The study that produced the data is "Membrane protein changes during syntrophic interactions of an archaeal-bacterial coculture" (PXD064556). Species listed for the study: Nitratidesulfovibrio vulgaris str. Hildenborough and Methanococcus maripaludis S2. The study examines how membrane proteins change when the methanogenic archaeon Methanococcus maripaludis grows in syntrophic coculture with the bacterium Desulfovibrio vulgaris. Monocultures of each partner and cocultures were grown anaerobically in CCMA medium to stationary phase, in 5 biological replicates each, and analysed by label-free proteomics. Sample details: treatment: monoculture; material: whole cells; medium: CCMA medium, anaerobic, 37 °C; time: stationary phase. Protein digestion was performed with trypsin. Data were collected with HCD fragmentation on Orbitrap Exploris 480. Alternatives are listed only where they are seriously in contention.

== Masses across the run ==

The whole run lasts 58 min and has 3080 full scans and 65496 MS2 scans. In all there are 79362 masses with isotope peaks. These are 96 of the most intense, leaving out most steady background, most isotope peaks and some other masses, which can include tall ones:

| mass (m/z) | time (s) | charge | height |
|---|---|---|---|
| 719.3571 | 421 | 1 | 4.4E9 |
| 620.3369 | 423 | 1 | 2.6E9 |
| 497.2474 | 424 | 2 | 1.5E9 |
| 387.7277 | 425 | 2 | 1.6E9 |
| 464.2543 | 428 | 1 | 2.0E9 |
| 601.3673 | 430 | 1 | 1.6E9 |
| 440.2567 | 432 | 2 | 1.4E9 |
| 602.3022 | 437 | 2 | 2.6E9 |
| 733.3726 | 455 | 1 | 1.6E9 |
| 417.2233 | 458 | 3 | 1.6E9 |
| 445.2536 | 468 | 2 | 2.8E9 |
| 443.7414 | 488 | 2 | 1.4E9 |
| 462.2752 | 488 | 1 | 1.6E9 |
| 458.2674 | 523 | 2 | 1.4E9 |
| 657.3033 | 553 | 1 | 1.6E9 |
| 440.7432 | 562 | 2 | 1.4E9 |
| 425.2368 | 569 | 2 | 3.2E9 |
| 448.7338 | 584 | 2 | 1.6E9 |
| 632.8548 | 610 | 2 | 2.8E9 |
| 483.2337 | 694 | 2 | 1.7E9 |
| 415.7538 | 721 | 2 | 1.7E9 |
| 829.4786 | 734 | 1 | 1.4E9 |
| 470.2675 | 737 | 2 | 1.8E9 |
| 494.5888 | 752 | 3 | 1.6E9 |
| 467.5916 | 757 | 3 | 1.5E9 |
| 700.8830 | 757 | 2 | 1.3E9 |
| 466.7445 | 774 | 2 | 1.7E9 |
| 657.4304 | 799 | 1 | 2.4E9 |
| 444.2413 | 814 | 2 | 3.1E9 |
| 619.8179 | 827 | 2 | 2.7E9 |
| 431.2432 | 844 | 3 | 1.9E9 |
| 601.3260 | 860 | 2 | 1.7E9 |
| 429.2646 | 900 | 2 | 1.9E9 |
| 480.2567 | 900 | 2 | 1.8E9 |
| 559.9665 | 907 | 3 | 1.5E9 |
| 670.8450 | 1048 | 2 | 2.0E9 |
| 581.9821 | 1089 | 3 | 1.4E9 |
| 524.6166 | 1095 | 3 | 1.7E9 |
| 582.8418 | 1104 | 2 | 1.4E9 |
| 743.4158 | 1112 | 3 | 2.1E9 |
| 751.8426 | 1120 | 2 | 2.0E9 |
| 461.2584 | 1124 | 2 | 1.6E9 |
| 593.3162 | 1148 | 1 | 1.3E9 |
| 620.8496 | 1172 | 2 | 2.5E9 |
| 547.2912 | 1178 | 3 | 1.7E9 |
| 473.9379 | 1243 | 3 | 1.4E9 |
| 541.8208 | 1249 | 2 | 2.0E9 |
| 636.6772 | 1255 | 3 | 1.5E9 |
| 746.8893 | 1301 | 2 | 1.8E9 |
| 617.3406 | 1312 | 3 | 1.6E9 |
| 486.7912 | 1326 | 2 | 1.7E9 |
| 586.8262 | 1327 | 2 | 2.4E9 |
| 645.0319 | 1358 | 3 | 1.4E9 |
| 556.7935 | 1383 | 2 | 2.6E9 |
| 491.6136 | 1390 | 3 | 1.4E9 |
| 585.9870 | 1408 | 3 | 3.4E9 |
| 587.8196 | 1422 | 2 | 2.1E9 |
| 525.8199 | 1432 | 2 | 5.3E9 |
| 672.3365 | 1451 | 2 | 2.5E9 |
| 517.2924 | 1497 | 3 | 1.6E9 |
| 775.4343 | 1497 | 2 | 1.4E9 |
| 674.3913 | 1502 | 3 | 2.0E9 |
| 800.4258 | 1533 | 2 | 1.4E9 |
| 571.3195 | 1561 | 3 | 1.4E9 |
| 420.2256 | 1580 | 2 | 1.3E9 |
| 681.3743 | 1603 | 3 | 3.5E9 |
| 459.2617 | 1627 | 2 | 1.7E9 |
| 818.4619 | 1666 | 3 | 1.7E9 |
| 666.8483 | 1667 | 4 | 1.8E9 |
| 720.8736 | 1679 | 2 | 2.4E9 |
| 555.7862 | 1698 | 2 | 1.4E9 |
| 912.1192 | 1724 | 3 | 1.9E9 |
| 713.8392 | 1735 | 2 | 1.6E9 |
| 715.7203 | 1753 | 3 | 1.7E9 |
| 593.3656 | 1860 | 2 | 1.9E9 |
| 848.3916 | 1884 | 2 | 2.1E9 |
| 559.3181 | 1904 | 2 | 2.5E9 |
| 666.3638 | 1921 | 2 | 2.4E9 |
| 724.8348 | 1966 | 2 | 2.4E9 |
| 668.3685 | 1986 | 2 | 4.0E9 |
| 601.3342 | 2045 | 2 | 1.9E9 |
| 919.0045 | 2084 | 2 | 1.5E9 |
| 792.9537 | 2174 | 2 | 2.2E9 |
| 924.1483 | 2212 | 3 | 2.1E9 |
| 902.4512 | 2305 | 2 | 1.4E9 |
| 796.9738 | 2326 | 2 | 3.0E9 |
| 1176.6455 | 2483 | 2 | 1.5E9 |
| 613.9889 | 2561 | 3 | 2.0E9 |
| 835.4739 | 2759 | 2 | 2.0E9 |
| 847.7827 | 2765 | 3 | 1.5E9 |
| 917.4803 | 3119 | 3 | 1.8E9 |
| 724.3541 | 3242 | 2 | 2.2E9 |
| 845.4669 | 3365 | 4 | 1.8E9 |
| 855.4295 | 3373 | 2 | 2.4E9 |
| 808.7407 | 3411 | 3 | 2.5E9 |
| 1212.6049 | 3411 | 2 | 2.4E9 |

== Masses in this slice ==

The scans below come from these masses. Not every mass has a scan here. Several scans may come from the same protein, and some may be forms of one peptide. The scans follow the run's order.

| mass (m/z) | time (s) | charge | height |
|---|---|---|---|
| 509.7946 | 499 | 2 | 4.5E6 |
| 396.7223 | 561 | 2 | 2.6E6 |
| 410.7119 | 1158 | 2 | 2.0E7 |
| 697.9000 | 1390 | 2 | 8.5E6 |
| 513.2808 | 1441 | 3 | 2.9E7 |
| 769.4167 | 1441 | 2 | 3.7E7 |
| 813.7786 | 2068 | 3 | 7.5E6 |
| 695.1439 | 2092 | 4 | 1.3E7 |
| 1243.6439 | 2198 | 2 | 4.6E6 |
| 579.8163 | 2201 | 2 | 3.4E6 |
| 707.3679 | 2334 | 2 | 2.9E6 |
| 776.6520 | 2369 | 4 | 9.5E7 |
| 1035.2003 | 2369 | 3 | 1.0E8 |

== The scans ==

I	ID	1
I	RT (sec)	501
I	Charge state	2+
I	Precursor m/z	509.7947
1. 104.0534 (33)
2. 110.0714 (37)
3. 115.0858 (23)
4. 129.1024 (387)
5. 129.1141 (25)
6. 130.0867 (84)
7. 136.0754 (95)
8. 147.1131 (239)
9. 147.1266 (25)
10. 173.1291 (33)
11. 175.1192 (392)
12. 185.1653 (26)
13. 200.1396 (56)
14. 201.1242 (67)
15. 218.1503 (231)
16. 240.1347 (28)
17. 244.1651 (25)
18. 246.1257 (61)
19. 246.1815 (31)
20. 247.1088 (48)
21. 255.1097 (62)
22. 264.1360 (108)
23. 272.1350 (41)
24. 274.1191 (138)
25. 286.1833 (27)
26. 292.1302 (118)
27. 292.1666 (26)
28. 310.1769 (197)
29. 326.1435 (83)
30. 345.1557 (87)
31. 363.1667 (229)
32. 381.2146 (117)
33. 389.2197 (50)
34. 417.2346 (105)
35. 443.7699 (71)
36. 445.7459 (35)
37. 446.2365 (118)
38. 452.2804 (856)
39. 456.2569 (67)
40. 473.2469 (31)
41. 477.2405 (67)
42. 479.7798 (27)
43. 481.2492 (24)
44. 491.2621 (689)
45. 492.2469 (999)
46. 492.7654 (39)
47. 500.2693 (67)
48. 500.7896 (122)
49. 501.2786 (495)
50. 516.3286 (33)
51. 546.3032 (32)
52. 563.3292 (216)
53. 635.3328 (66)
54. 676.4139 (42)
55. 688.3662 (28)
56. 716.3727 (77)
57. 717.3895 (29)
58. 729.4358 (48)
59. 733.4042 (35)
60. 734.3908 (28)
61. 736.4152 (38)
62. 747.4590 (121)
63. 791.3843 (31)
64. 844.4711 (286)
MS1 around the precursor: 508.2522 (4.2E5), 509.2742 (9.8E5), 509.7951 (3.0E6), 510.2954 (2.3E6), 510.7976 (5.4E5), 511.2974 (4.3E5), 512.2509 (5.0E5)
Proposed peptide: DRAIPYKR, 95%
Matched peaks: 175.1192 = y1, 563.3292 = y4, 676.4139 = y5, 747.4590 = y6, 452.2804 = y7²⁺, 272.1350 = b2, 456.2569 = b4, 716.3727 = b6, 844.4711 = b7, 546.3032 = y4-NH3, 443.7699 = y7-NH3²⁺, 255.1097 = b2-NH3, 326.1435 = b3-NH3, 500.7896 = precursor-H2O²⁺, 501.2786 = precursor-NH3²⁺, 389.2197 = PYK internal, 129.1141 = imm. R, 136.0754 = imm. Y

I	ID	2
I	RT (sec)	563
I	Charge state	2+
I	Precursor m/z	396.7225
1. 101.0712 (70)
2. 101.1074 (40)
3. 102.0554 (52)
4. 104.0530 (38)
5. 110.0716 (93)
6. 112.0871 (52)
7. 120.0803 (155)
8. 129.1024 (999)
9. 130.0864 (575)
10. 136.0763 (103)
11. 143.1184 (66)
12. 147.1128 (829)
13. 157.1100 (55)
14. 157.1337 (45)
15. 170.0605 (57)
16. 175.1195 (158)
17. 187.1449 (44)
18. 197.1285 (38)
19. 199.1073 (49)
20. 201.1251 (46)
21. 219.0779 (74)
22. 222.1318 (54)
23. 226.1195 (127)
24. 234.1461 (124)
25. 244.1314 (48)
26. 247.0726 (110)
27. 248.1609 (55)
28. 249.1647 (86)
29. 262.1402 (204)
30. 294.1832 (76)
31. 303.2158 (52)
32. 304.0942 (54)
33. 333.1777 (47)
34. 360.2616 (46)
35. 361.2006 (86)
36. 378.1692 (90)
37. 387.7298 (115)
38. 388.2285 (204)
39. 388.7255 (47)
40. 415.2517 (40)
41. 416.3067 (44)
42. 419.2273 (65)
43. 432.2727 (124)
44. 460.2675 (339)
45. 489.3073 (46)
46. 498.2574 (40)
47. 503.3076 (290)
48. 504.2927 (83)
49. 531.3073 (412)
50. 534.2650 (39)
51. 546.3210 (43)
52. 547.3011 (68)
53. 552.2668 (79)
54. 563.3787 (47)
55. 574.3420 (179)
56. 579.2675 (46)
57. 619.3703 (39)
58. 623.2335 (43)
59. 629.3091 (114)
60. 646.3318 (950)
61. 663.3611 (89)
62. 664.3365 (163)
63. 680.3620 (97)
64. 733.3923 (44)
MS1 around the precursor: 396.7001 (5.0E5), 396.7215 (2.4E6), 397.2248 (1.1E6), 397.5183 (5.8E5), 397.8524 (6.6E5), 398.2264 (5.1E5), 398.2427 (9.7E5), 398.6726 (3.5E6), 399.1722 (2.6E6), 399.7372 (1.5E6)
Proposed peptide: RFGVADK, 60%
Matched peaks: 147.1128 = y1, 262.1402 = y2, 333.1777 = y3, 361.2006 = b3, 460.2675 = b4, 531.3073 = b5, 646.3318 = b6, 129.1024 = y1-H2O, 130.0864 = y1-NH3, 244.1314 = y2-H2O, 629.3091 = b6-NH3, 432.2727 = a4, 503.3076 = a5, 101.1074 = imm. K, 112.0871 = imm. R-NH3, 120.0803 = imm. F

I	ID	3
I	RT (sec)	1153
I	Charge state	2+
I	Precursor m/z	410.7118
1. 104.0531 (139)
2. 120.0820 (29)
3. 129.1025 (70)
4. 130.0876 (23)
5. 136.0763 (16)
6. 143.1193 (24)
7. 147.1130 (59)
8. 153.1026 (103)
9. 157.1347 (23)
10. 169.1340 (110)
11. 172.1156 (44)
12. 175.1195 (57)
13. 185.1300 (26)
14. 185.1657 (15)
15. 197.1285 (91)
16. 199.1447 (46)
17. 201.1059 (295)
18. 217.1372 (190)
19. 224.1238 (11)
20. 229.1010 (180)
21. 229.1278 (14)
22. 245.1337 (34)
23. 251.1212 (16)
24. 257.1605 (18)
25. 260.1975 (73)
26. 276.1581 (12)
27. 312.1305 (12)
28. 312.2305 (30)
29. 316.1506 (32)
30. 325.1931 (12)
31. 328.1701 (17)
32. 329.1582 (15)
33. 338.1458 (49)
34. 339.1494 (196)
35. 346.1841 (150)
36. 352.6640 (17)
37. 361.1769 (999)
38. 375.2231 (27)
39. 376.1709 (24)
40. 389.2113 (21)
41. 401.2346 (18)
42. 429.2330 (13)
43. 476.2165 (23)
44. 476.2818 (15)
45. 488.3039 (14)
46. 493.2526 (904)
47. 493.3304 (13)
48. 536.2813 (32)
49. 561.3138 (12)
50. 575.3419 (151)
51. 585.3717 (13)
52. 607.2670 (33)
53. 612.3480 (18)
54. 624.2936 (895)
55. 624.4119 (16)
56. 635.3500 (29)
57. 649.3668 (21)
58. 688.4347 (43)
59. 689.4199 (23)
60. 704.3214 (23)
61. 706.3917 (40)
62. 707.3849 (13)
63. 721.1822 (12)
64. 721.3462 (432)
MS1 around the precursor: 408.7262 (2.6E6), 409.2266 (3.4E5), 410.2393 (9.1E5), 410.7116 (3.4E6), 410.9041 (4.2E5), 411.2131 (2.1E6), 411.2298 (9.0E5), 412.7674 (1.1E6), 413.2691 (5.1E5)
Proposed peptide: VPMFGNR, 99%
Matched peaks: 175.1195 = y1, 346.1841 = y3, 493.2526 = y4, 624.2936 = y5, 721.3462 = y6, 361.1769 = y6²⁺, 197.1285 = b2, 328.1701 = b3, 329.1582 = y3-NH3, 607.2670 = y5-NH3, 704.3214 = y6-NH3, 352.6640 = y6-NH3²⁺, 169.1340 = a2, 201.1059 = PM-CO internal, 229.1010 = PM internal, 376.1709 = PMF internal, 104.0531 = imm. M, 120.0820 = imm. F

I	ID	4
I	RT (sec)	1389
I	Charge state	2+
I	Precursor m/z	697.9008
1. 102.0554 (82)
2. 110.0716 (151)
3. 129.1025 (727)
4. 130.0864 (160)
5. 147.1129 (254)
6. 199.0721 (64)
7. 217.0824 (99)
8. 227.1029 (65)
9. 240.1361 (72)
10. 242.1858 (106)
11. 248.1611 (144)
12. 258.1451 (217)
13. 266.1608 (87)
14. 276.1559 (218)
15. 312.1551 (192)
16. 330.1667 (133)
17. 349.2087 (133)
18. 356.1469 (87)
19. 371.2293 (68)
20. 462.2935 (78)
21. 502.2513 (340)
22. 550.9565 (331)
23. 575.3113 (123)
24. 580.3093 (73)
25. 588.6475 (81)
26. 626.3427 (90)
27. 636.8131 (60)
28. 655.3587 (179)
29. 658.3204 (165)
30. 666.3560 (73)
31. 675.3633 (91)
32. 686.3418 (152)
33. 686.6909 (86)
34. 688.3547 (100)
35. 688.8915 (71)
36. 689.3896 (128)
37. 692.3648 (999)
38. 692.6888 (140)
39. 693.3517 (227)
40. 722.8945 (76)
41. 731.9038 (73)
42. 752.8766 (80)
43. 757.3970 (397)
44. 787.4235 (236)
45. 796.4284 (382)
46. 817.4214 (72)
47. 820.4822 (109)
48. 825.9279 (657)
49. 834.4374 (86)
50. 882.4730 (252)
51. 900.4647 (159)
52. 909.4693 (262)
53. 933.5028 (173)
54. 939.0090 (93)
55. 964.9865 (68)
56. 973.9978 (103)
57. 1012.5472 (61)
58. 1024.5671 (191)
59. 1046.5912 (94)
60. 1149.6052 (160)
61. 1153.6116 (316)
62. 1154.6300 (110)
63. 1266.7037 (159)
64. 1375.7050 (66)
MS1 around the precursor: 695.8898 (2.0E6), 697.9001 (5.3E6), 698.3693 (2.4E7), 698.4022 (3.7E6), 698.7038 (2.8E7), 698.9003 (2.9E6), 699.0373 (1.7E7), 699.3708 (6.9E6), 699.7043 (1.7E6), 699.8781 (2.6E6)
Proposed peptide: KLEGFSTAVITTK, 99%
Matched peaks: 147.1129 = y1, 248.1611 = y2, 349.2087 = y3, 462.2935 = y4, 820.4822 = y8, 1024.5671 = y10, 1153.6116 = y11, 1266.7037 = y12, 242.1858 = b2, 371.2293 = b3, 834.4374 = b8, 933.5028 = b9, 1046.5912 = b10, 129.1025 = y1-H2O, 130.0864 = y1-NH3, 688.8915 = precursor-H2O²⁺, 689.3896 = precursor-NH3²⁺, 102.0554 = imm. E

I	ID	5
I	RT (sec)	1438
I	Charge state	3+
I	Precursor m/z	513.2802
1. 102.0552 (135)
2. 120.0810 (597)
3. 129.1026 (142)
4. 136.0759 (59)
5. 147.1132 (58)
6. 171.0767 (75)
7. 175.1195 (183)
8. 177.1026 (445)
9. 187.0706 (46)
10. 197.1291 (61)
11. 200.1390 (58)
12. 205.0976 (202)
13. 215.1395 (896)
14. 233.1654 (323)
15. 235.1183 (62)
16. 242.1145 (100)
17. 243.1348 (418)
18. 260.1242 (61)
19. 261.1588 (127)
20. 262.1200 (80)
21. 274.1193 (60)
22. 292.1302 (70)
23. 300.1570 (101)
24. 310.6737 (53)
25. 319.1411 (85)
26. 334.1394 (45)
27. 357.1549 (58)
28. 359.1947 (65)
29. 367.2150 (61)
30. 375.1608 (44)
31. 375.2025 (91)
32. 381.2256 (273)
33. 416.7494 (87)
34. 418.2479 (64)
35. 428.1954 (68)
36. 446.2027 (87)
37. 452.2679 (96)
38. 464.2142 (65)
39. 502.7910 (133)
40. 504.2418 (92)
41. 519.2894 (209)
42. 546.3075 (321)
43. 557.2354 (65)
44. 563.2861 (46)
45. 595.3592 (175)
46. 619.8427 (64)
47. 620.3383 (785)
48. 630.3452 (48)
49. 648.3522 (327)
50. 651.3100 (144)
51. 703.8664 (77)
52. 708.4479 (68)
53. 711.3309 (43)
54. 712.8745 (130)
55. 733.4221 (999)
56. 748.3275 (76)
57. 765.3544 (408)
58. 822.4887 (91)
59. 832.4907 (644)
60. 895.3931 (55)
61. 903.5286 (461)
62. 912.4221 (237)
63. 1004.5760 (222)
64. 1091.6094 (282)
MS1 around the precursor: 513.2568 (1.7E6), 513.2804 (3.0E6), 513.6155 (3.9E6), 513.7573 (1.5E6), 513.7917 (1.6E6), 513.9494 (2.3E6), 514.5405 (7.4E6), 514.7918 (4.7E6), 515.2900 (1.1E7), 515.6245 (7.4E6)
Proposed peptide: LEGFSTAVITTKDR, 99%
Matched peaks: 175.1195 = y1, 519.2894 = y4, 620.3383 = y5, 310.6737 = y5²⁺, 733.4221 = y6, 367.2150 = y6²⁺, 832.4907 = y7, 416.7494 = y7²⁺, 903.5286 = y8, 452.2679 = y8²⁺, 1004.5760 = y9, 502.7910 = y9²⁺, 1091.6094 = y10, 546.3075 = y10²⁺, 619.8427 = y11²⁺, 648.3522 = y12²⁺, 712.8745 = y13²⁺, 243.1348 = b2, 300.1570 = b3, 703.8664 = y13-H2O²⁺, 215.1395 = a2, 177.1026 = GF-CO internal, 187.0706 = EG internal, 205.0976 = GF internal, 242.1145 = STA-H2O internal, 260.1242 = STA internal, 274.1193 = GFS-H2O internal, 292.1302 = GFS internal, 334.1394 = EGF internal, 359.1947 = STAV internal, 102.0552 = imm. E, 120.0810 = imm. F
Probable second peptide in the scan: IFNFENNK, 2+, precursor 513.26. Ions: 147.1132 = y1, 261.1588 = b2, 375.2025 = b3, 504.2418 = y4, 651.3100 = y5, 765.3544 = b6, 912.4221 = y7

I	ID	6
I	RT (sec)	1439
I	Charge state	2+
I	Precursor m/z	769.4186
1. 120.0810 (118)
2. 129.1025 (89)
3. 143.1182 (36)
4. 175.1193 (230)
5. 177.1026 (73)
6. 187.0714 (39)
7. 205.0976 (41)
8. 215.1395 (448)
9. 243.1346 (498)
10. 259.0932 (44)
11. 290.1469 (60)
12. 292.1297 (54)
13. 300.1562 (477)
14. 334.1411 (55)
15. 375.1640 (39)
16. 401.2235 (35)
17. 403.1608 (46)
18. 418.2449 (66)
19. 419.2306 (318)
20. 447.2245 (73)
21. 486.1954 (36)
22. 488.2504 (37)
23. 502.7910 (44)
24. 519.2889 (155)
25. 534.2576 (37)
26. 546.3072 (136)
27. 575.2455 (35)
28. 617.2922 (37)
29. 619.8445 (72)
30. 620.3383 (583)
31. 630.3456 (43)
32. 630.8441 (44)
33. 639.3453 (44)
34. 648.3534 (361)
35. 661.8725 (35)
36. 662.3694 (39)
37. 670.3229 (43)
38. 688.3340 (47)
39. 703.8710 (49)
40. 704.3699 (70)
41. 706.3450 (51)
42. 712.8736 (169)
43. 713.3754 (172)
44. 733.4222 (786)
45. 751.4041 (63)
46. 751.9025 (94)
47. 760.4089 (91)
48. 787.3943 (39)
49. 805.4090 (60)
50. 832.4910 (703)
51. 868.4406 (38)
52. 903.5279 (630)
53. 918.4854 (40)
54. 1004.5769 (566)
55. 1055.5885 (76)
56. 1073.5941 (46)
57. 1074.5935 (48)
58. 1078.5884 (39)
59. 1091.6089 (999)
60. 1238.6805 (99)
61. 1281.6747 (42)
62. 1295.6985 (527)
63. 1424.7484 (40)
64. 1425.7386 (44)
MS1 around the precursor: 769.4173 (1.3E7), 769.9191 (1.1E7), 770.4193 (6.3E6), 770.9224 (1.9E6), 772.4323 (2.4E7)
The same neutral mass as scan 5, at another charge and at about the same time. The peaks in common include that scan's y8, y9, y9²⁺, y10, y10²⁺, y11²⁺, y12²⁺ and y13²⁺.
Proposed peptide: LEGFSTAVITTKDR, 99%
Matched peaks: 175.1193 = y1, 290.1469 = y2, 418.2449 = y3, 519.2889 = y4, 620.3383 = y5, 733.4222 = y6, 832.4910 = y7, 903.5279 = y8, 1004.5769 = y9, 502.7910 = y9²⁺, 1091.6089 = y10, 546.3072 = y10²⁺, 1238.6805 = y11, 619.8445 = y11²⁺, 1295.6985 = y12, 648.3534 = y12²⁺, 1424.7484 = y13, 712.8736 = y13²⁺, 243.1346 = b2, 300.1562 = b3, 447.2245 = b4, 534.2576 = b5, 706.3450 = b7, 805.4090 = b8, 1073.5941 = y10-H2O, 639.3453 = y12-H2O²⁺, 703.8710 = y13-H2O²⁺, 617.2922 = b6-H2O, 688.3340 = b7-H2O, 787.3943 = b8-H2O, 215.1395 = a2, 419.2306 = a4, 760.4089 = precursor-H2O²⁺, 177.1026 = GF-CO internal, 187.0714 = EG internal, 205.0976 = GF internal, 292.1297 = GFS internal, 334.1411 = EGF internal, 120.0810 = imm. F, 704.3699 = y13-H2O²⁺+i, 713.3754 = y13²⁺+i, 1074.5935 = y10-H2O+i

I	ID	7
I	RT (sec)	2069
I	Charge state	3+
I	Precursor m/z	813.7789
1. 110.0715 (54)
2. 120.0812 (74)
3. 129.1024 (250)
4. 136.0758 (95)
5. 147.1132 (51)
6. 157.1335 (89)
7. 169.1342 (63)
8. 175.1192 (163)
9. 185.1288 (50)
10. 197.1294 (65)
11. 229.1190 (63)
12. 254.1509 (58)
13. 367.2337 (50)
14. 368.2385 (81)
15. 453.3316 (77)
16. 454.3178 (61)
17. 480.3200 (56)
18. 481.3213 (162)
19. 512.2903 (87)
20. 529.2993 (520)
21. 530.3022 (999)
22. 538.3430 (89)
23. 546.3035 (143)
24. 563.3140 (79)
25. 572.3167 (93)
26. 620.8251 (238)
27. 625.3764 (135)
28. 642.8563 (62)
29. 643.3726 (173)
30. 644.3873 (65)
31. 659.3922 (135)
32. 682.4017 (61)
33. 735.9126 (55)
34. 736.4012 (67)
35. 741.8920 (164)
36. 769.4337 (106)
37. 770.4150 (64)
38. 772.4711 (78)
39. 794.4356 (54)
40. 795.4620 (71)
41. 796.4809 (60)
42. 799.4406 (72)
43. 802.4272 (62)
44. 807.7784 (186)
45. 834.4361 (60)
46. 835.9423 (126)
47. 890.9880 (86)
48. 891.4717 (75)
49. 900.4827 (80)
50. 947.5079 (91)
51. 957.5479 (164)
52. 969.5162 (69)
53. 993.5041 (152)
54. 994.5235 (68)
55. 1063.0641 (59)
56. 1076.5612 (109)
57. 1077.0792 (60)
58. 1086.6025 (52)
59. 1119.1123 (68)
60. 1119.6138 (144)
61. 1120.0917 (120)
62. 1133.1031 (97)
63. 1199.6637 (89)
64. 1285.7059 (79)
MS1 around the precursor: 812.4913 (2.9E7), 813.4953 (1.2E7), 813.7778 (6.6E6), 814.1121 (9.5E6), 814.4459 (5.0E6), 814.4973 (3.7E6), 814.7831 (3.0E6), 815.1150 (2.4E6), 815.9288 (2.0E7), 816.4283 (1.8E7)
Proposed peptide: AILRWEAERDLEGQLLGGSGLR, 99%
Matched peaks: 175.1192 = y1, 546.3035 = y6, 659.3922 = y7, 772.4711 = y8, 957.5479 = y10, 1086.6025 = y11, 1199.6637 = y12, 735.9126 = y14²⁺, 835.9423 = y16²⁺, 900.4827 = y17²⁺, 993.5041 = y18²⁺, 185.1288 = b2, 454.3178 = b4, 769.4337 = b6, 969.5162 = b8, 563.3140 = b9²⁺, 620.8251 = b10²⁺, 741.8920 = b12²⁺, 834.4361 = b14²⁺, 890.9880 = b15²⁺, 947.5079 = b16²⁺, 1076.5612 = b20²⁺, 1133.1031 = b21²⁺, 891.4717 = y17-H2O²⁺, 1063.0641 = y19-NH3²⁺, 1119.1123 = y20-H2O²⁺, 157.1335 = a2, 807.7784 = precursor-H2O³⁺, 1119.6138 = y20-H2O²⁺+i

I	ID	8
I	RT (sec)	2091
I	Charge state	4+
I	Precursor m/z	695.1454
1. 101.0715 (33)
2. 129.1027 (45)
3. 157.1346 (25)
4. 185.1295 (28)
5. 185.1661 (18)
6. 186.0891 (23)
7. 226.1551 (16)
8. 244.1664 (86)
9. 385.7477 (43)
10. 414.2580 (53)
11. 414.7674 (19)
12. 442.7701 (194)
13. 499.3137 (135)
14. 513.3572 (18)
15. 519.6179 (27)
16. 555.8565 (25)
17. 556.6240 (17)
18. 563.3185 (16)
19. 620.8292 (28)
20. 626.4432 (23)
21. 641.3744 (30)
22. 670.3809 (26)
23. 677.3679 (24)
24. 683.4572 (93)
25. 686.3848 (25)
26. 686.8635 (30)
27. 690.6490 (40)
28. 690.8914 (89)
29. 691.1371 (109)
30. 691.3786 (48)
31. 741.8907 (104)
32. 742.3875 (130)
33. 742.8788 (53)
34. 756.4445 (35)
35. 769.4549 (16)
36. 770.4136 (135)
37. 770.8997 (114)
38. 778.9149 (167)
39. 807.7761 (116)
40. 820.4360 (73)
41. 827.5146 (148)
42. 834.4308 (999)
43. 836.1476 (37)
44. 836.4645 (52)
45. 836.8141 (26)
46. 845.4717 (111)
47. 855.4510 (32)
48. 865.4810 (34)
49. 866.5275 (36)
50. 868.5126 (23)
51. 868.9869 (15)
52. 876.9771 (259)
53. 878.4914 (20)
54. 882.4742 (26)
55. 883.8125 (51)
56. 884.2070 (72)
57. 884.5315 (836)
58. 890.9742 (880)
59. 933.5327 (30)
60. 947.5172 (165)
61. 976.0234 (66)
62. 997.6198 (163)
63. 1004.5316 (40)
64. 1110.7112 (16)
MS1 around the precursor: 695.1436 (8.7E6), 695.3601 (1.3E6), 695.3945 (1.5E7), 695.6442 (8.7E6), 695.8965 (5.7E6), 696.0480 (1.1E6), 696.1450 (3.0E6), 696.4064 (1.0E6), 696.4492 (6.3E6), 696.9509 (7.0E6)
Relative to scan 7, the neutral mass is about 338.24 Da heavier. The peaks in common include scan 7's b2, b9²⁺, b10²⁺, b12²⁺, b14²⁺, b15²⁺ and b16²⁺. Moved by the same mass: that scan's y1 to 513.3572 (y4 here), y6 to 884.5315 (y9 here), y7 to 997.6198 (y10 here), y8 to 1110.7112 (y11 here).
Proposed peptide: AILRWEAERDLEGQLLGGSGLRIPK, 99%
Matched peaks: 244.1664 = y2, 513.3572 = y4, 626.4432 = y5, 683.4572 = y6, 385.7477 = y7²⁺, 827.5146 = y8, 414.2580 = y8²⁺, 884.5315 = y9, 442.7701 = y9²⁺, 997.6198 = y10, 499.3137 = y10²⁺, 1110.7112 = y11, 555.8565 = y11²⁺, 769.4549 = y15²⁺, 670.3809 = y19³⁺, 185.1295 = b2, 563.3185 = b9²⁺, 620.8292 = b10²⁺, 677.3679 = b11²⁺, 741.8907 = b12²⁺, 770.4136 = b13²⁺, 834.4308 = b14²⁺, 556.6240 = b14³⁺, 890.9742 = b15²⁺, 947.5172 = b16²⁺, 976.0234 = b17²⁺, 1004.5316 = b18²⁺, 807.7761 = b22³⁺, 845.4717 = b23³⁺, 129.1027 = y1-H2O, 226.1551 = y2-H2O, 866.5275 = y9-H2O, 882.4742 = b15-NH3²⁺, 157.1346 = a2, 690.6490 = precursor-H2O⁴⁺, 690.8914 = precursor-NH3⁴⁺, 186.0891 = GQ internal, 101.0715 = imm. Q, 691.1371 = precursor-NH3⁴⁺+i, 742.3875 = b12²⁺+i

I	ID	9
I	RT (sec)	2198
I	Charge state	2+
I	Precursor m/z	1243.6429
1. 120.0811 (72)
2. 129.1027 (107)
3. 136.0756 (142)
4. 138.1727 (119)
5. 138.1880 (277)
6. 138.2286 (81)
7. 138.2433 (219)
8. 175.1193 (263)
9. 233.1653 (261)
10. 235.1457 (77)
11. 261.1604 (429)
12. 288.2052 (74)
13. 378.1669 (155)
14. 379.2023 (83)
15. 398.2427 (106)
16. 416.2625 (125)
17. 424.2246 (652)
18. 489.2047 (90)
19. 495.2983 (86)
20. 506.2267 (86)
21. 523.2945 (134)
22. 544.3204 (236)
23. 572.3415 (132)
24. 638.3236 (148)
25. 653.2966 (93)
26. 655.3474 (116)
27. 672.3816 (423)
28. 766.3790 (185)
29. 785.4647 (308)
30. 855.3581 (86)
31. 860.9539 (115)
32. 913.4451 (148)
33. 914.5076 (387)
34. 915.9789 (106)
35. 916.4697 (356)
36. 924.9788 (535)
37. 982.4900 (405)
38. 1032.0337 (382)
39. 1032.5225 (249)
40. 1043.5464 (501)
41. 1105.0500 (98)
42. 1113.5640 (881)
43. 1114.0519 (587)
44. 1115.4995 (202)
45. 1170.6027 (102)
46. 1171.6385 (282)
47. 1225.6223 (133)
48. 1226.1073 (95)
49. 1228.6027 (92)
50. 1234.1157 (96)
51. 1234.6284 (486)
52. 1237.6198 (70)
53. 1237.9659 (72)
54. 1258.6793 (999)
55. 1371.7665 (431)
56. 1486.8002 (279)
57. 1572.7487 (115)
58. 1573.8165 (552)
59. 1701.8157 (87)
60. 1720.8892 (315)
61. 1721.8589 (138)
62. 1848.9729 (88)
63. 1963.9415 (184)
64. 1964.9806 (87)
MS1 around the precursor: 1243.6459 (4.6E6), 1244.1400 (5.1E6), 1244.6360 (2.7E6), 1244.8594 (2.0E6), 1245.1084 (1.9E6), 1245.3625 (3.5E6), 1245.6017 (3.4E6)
Proposed peptide: FIYVDQFSDISKEEIQQQLR, 99%
Matched peaks: 175.1193 = y1, 288.2052 = y2, 416.2625 = y3, 544.3204 = y4, 672.3816 = y5, 785.4647 = y6, 914.5076 = y7, 1043.5464 = y8, 1171.6385 = y9, 1258.6793 = y10, 1371.7665 = y11, 1486.8002 = y12, 1573.8165 = y13, 1720.8892 = y14, 860.9539 = y14²⁺, 1848.9729 = y15, 924.9788 = y15²⁺, 1963.9415 = y16, 982.4900 = y16²⁺, 1032.0337 = y17²⁺, 1113.5640 = y18²⁺, 261.1604 = b2, 424.2246 = b3, 523.2945 = b4, 638.3236 = b5, 766.3790 = b6, 913.4451 = b7, 1115.4995 = b9, 1228.6027 = b10, 1572.7487 = b13, 1701.8157 = b14, 655.3474 = y5-NH3, 915.9789 = y15-H2O²⁺, 916.4697 = y15-NH3²⁺, 1105.0500 = y18-NH3²⁺, 233.1653 = a2, 495.2983 = a4, 1234.6284 = precursor-H2O²⁺, 378.1669 = YVD internal, 506.2267 = YVDQ internal, 120.0811 = imm. F, 136.0756 = imm. Y

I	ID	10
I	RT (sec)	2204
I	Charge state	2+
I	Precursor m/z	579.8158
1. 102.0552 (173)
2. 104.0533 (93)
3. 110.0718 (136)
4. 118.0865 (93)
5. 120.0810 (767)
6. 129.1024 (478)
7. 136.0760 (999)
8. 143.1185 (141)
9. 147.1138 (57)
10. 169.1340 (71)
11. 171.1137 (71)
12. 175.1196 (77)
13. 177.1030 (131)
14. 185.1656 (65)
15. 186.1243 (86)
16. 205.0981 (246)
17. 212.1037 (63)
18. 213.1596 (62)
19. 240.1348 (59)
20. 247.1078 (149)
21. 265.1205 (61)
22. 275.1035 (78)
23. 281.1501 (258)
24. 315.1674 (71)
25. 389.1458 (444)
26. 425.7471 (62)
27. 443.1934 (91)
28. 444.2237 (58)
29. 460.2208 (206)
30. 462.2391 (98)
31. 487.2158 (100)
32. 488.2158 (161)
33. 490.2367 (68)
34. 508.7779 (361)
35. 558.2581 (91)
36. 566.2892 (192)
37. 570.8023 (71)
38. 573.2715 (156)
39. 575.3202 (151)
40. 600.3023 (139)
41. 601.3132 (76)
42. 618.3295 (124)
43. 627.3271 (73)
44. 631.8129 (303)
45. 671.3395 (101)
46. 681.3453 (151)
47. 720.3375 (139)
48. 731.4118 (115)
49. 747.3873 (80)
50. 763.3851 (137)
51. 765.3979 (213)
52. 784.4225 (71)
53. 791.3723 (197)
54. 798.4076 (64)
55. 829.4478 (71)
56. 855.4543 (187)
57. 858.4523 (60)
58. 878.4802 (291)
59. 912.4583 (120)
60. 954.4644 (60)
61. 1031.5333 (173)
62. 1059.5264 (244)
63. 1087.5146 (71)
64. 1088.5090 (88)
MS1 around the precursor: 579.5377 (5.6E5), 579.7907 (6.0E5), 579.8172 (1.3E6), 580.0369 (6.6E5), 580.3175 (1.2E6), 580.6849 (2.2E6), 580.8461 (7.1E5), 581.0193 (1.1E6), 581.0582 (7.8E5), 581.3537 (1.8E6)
Proposed peptide: FGVADKFIYV, 99%
Matched peaks: 118.0865 = y1, 281.1501 = y2, 784.4225 = y6, 855.4543 = y7, 205.0981 = b2, 490.2367 = b5, 618.3295 = b6, 765.3979 = b7, 878.4802 = b8, 747.3873 = b7-H2O, 177.1030 = a2, 462.2391 = a5, 570.8023 = precursor-H2O²⁺, 315.1674 = ADK internal, 120.0810 = imm. F, 136.0760 = imm. Y

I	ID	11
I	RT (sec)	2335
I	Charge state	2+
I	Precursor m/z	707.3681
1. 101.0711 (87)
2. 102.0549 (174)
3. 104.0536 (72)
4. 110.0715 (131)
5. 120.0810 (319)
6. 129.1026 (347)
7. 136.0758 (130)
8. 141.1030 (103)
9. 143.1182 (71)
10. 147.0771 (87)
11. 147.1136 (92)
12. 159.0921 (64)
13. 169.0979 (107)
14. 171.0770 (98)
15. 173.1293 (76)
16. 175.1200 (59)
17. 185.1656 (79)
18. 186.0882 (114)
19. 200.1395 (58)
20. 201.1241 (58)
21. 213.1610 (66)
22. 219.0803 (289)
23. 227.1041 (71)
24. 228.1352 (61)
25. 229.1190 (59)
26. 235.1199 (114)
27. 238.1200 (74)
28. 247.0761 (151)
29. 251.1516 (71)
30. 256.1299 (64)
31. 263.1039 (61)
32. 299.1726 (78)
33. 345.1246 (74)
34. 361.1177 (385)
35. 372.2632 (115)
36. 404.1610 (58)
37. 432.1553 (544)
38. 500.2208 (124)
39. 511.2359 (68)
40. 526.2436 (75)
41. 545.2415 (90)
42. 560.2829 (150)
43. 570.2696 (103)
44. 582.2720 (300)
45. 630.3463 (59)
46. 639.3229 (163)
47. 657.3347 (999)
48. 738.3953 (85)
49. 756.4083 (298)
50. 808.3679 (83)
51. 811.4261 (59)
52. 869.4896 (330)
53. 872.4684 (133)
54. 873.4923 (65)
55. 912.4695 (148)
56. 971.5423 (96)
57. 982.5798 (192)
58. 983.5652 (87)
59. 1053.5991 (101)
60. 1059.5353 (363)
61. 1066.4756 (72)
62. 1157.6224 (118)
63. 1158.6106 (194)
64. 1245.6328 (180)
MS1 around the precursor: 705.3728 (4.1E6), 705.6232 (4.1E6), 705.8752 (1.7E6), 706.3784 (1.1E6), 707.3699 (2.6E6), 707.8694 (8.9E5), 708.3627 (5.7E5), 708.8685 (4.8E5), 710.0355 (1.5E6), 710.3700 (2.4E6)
Proposed peptide: DMNAIIVPHGSFI, 99%
Matched peaks: 560.2829 = y5, 657.3347 = y6, 756.4083 = y7, 869.4896 = y8, 982.5798 = y9, 1053.5991 = y10, 247.0761 = b2, 361.1177 = b3, 432.1553 = b4, 545.2415 = b5, 639.3229 = y6-H2O, 738.3953 = y7-H2O, 219.0803 = a2, 404.1610 = a4, 185.1656 = IV-CO internal, 186.0882 = NA internal, 213.1610 = IV internal, 235.1199 = PH internal, 299.1726 = NAI internal, 526.2436 = PHGSF internal, 104.0536 = imm. M, 110.0715 = imm. H, 120.0810 = imm. F

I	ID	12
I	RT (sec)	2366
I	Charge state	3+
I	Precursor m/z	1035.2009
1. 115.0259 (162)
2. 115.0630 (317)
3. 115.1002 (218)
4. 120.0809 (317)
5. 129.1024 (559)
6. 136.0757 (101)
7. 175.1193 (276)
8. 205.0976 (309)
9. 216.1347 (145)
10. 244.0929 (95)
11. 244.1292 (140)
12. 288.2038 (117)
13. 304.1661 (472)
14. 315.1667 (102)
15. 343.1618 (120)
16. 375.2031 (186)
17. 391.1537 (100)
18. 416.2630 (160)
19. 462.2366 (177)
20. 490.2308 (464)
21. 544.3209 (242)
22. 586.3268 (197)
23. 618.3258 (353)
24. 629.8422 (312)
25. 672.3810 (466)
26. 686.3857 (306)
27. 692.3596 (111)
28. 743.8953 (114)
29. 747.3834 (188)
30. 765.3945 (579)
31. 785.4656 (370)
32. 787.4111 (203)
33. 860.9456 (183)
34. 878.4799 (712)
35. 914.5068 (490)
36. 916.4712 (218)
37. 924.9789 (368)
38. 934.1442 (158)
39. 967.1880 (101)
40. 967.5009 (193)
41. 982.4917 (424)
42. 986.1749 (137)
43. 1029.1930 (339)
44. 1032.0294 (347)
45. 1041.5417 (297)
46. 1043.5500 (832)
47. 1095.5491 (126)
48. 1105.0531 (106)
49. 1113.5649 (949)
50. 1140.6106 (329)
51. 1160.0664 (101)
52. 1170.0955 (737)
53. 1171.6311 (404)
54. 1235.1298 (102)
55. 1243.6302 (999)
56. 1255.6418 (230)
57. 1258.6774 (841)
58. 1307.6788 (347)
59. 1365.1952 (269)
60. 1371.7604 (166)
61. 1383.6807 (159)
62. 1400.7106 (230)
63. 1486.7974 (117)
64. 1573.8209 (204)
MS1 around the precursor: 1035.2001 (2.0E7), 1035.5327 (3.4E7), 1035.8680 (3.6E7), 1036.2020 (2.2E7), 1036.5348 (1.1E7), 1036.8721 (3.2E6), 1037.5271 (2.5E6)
Relative to scan 9, this peptide measures about 617.31 Da heavier. Shared peaks include that scan's y11, y12, y13, y14²⁺, y15²⁺, y16²⁺, y17²⁺ and y18²⁺. Moved by the same mass: that scan's b2 to 878.4799 (b8 here), b3 to 1041.5417 (b9 here), b4 to 1140.6106 (b10 here), b5 to 1255.6418 (b11 here).
Proposed peptide: FGVADKFIYVDQFSDISKEEIQQQLR, 99%
Matched peaks: 175.1193 = y1, 288.2038 = y2, 416.2630 = y3, 544.3209 = y4, 672.3810 = y5, 785.4656 = y6, 914.5068 = y7, 1043.5500 = y8, 586.3268 = y9²⁺, 1258.6774 = y10, 629.8422 = y10²⁺, 1371.7604 = y11, 686.3857 = y11²⁺, 1486.7974 = y12, 743.8953 = y12²⁺, 1573.8209 = y13, 787.4111 = y13²⁺, 860.9456 = y14²⁺, 924.9789 = y15²⁺, 982.4917 = y16²⁺, 1032.0294 = y17²⁺, 1113.5649 = y18²⁺, 1170.0955 = y19²⁺, 1243.6302 = y20²⁺, 1307.6788 = y21²⁺, 1365.1952 = y22²⁺, 1400.7106 = y23²⁺, 934.1442 = y23³⁺, 986.1749 = y25³⁺, 205.0976 = b2, 304.1661 = b3, 375.2031 = b4, 490.2308 = b5, 618.3258 = b6, 765.3945 = b7, 878.4799 = b8, 1041.5417 = b9, 1140.6106 = b10, 1255.6418 = b11, 1095.5491 = b19²⁺, 1160.0664 = b20²⁺, 916.4712 = y15-NH3²⁺, 1105.0531 = y18-NH3²⁺, 1235.1298 = y20-NH3²⁺, 747.3834 = b7-H2O, 462.2366 = a5, 1029.1930 = precursor-H2O³⁺, 216.1347 = SK internal, 244.0929 = DQ internal, 244.1292 = DK internal, 315.1667 = ADK internal, 343.1618 = VDQ internal, 120.0809 = imm. F, 136.0757 = imm. Y

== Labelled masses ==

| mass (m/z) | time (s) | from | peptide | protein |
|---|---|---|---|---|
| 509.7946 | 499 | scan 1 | DRAIPYKR | purP |
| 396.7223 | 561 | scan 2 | RFGVADK (uncertain) | purP, if the peptide is right |
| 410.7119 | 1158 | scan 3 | VPMFGNR | purP |
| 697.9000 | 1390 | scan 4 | KLEGFSTAVITTK | purP |
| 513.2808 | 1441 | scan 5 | LEGFSTAVITTKDR | purP |
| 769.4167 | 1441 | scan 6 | LEGFSTAVITTKDR | purP |
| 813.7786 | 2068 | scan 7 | AILRWEAERDLEGQLLGGSGLR | purP |
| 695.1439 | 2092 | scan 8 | AILRWEAERDLEGQLLGGSGLRIPK | purP |
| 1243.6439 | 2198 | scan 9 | FIYVDQFSDISKEEIQQQLR | purP |
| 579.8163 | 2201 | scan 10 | FGVADKFIYV | purP |
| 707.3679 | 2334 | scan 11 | DMNAIIVPHGSFI | purP |
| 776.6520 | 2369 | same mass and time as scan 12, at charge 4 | FGVADKFIYVDQFSDISKEEIQQQLR | purP |
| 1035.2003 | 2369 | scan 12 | FGVADKFIYVDQFSDISKEEIQQQLR | purP |

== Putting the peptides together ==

- Scans 1, 3, 4, 5, 6, 7, 8, 9, 10, 11 and 12: 10 peptides of 5-formaminoimidazole-4-carboxamide-1-(beta)-D-ribofuranosyl 5'-monophosphate synthetase (purP, Q6LXH8). These scans cover residues 37-96 and 110-141 of its 361 residues. Scan 2 may belong here too.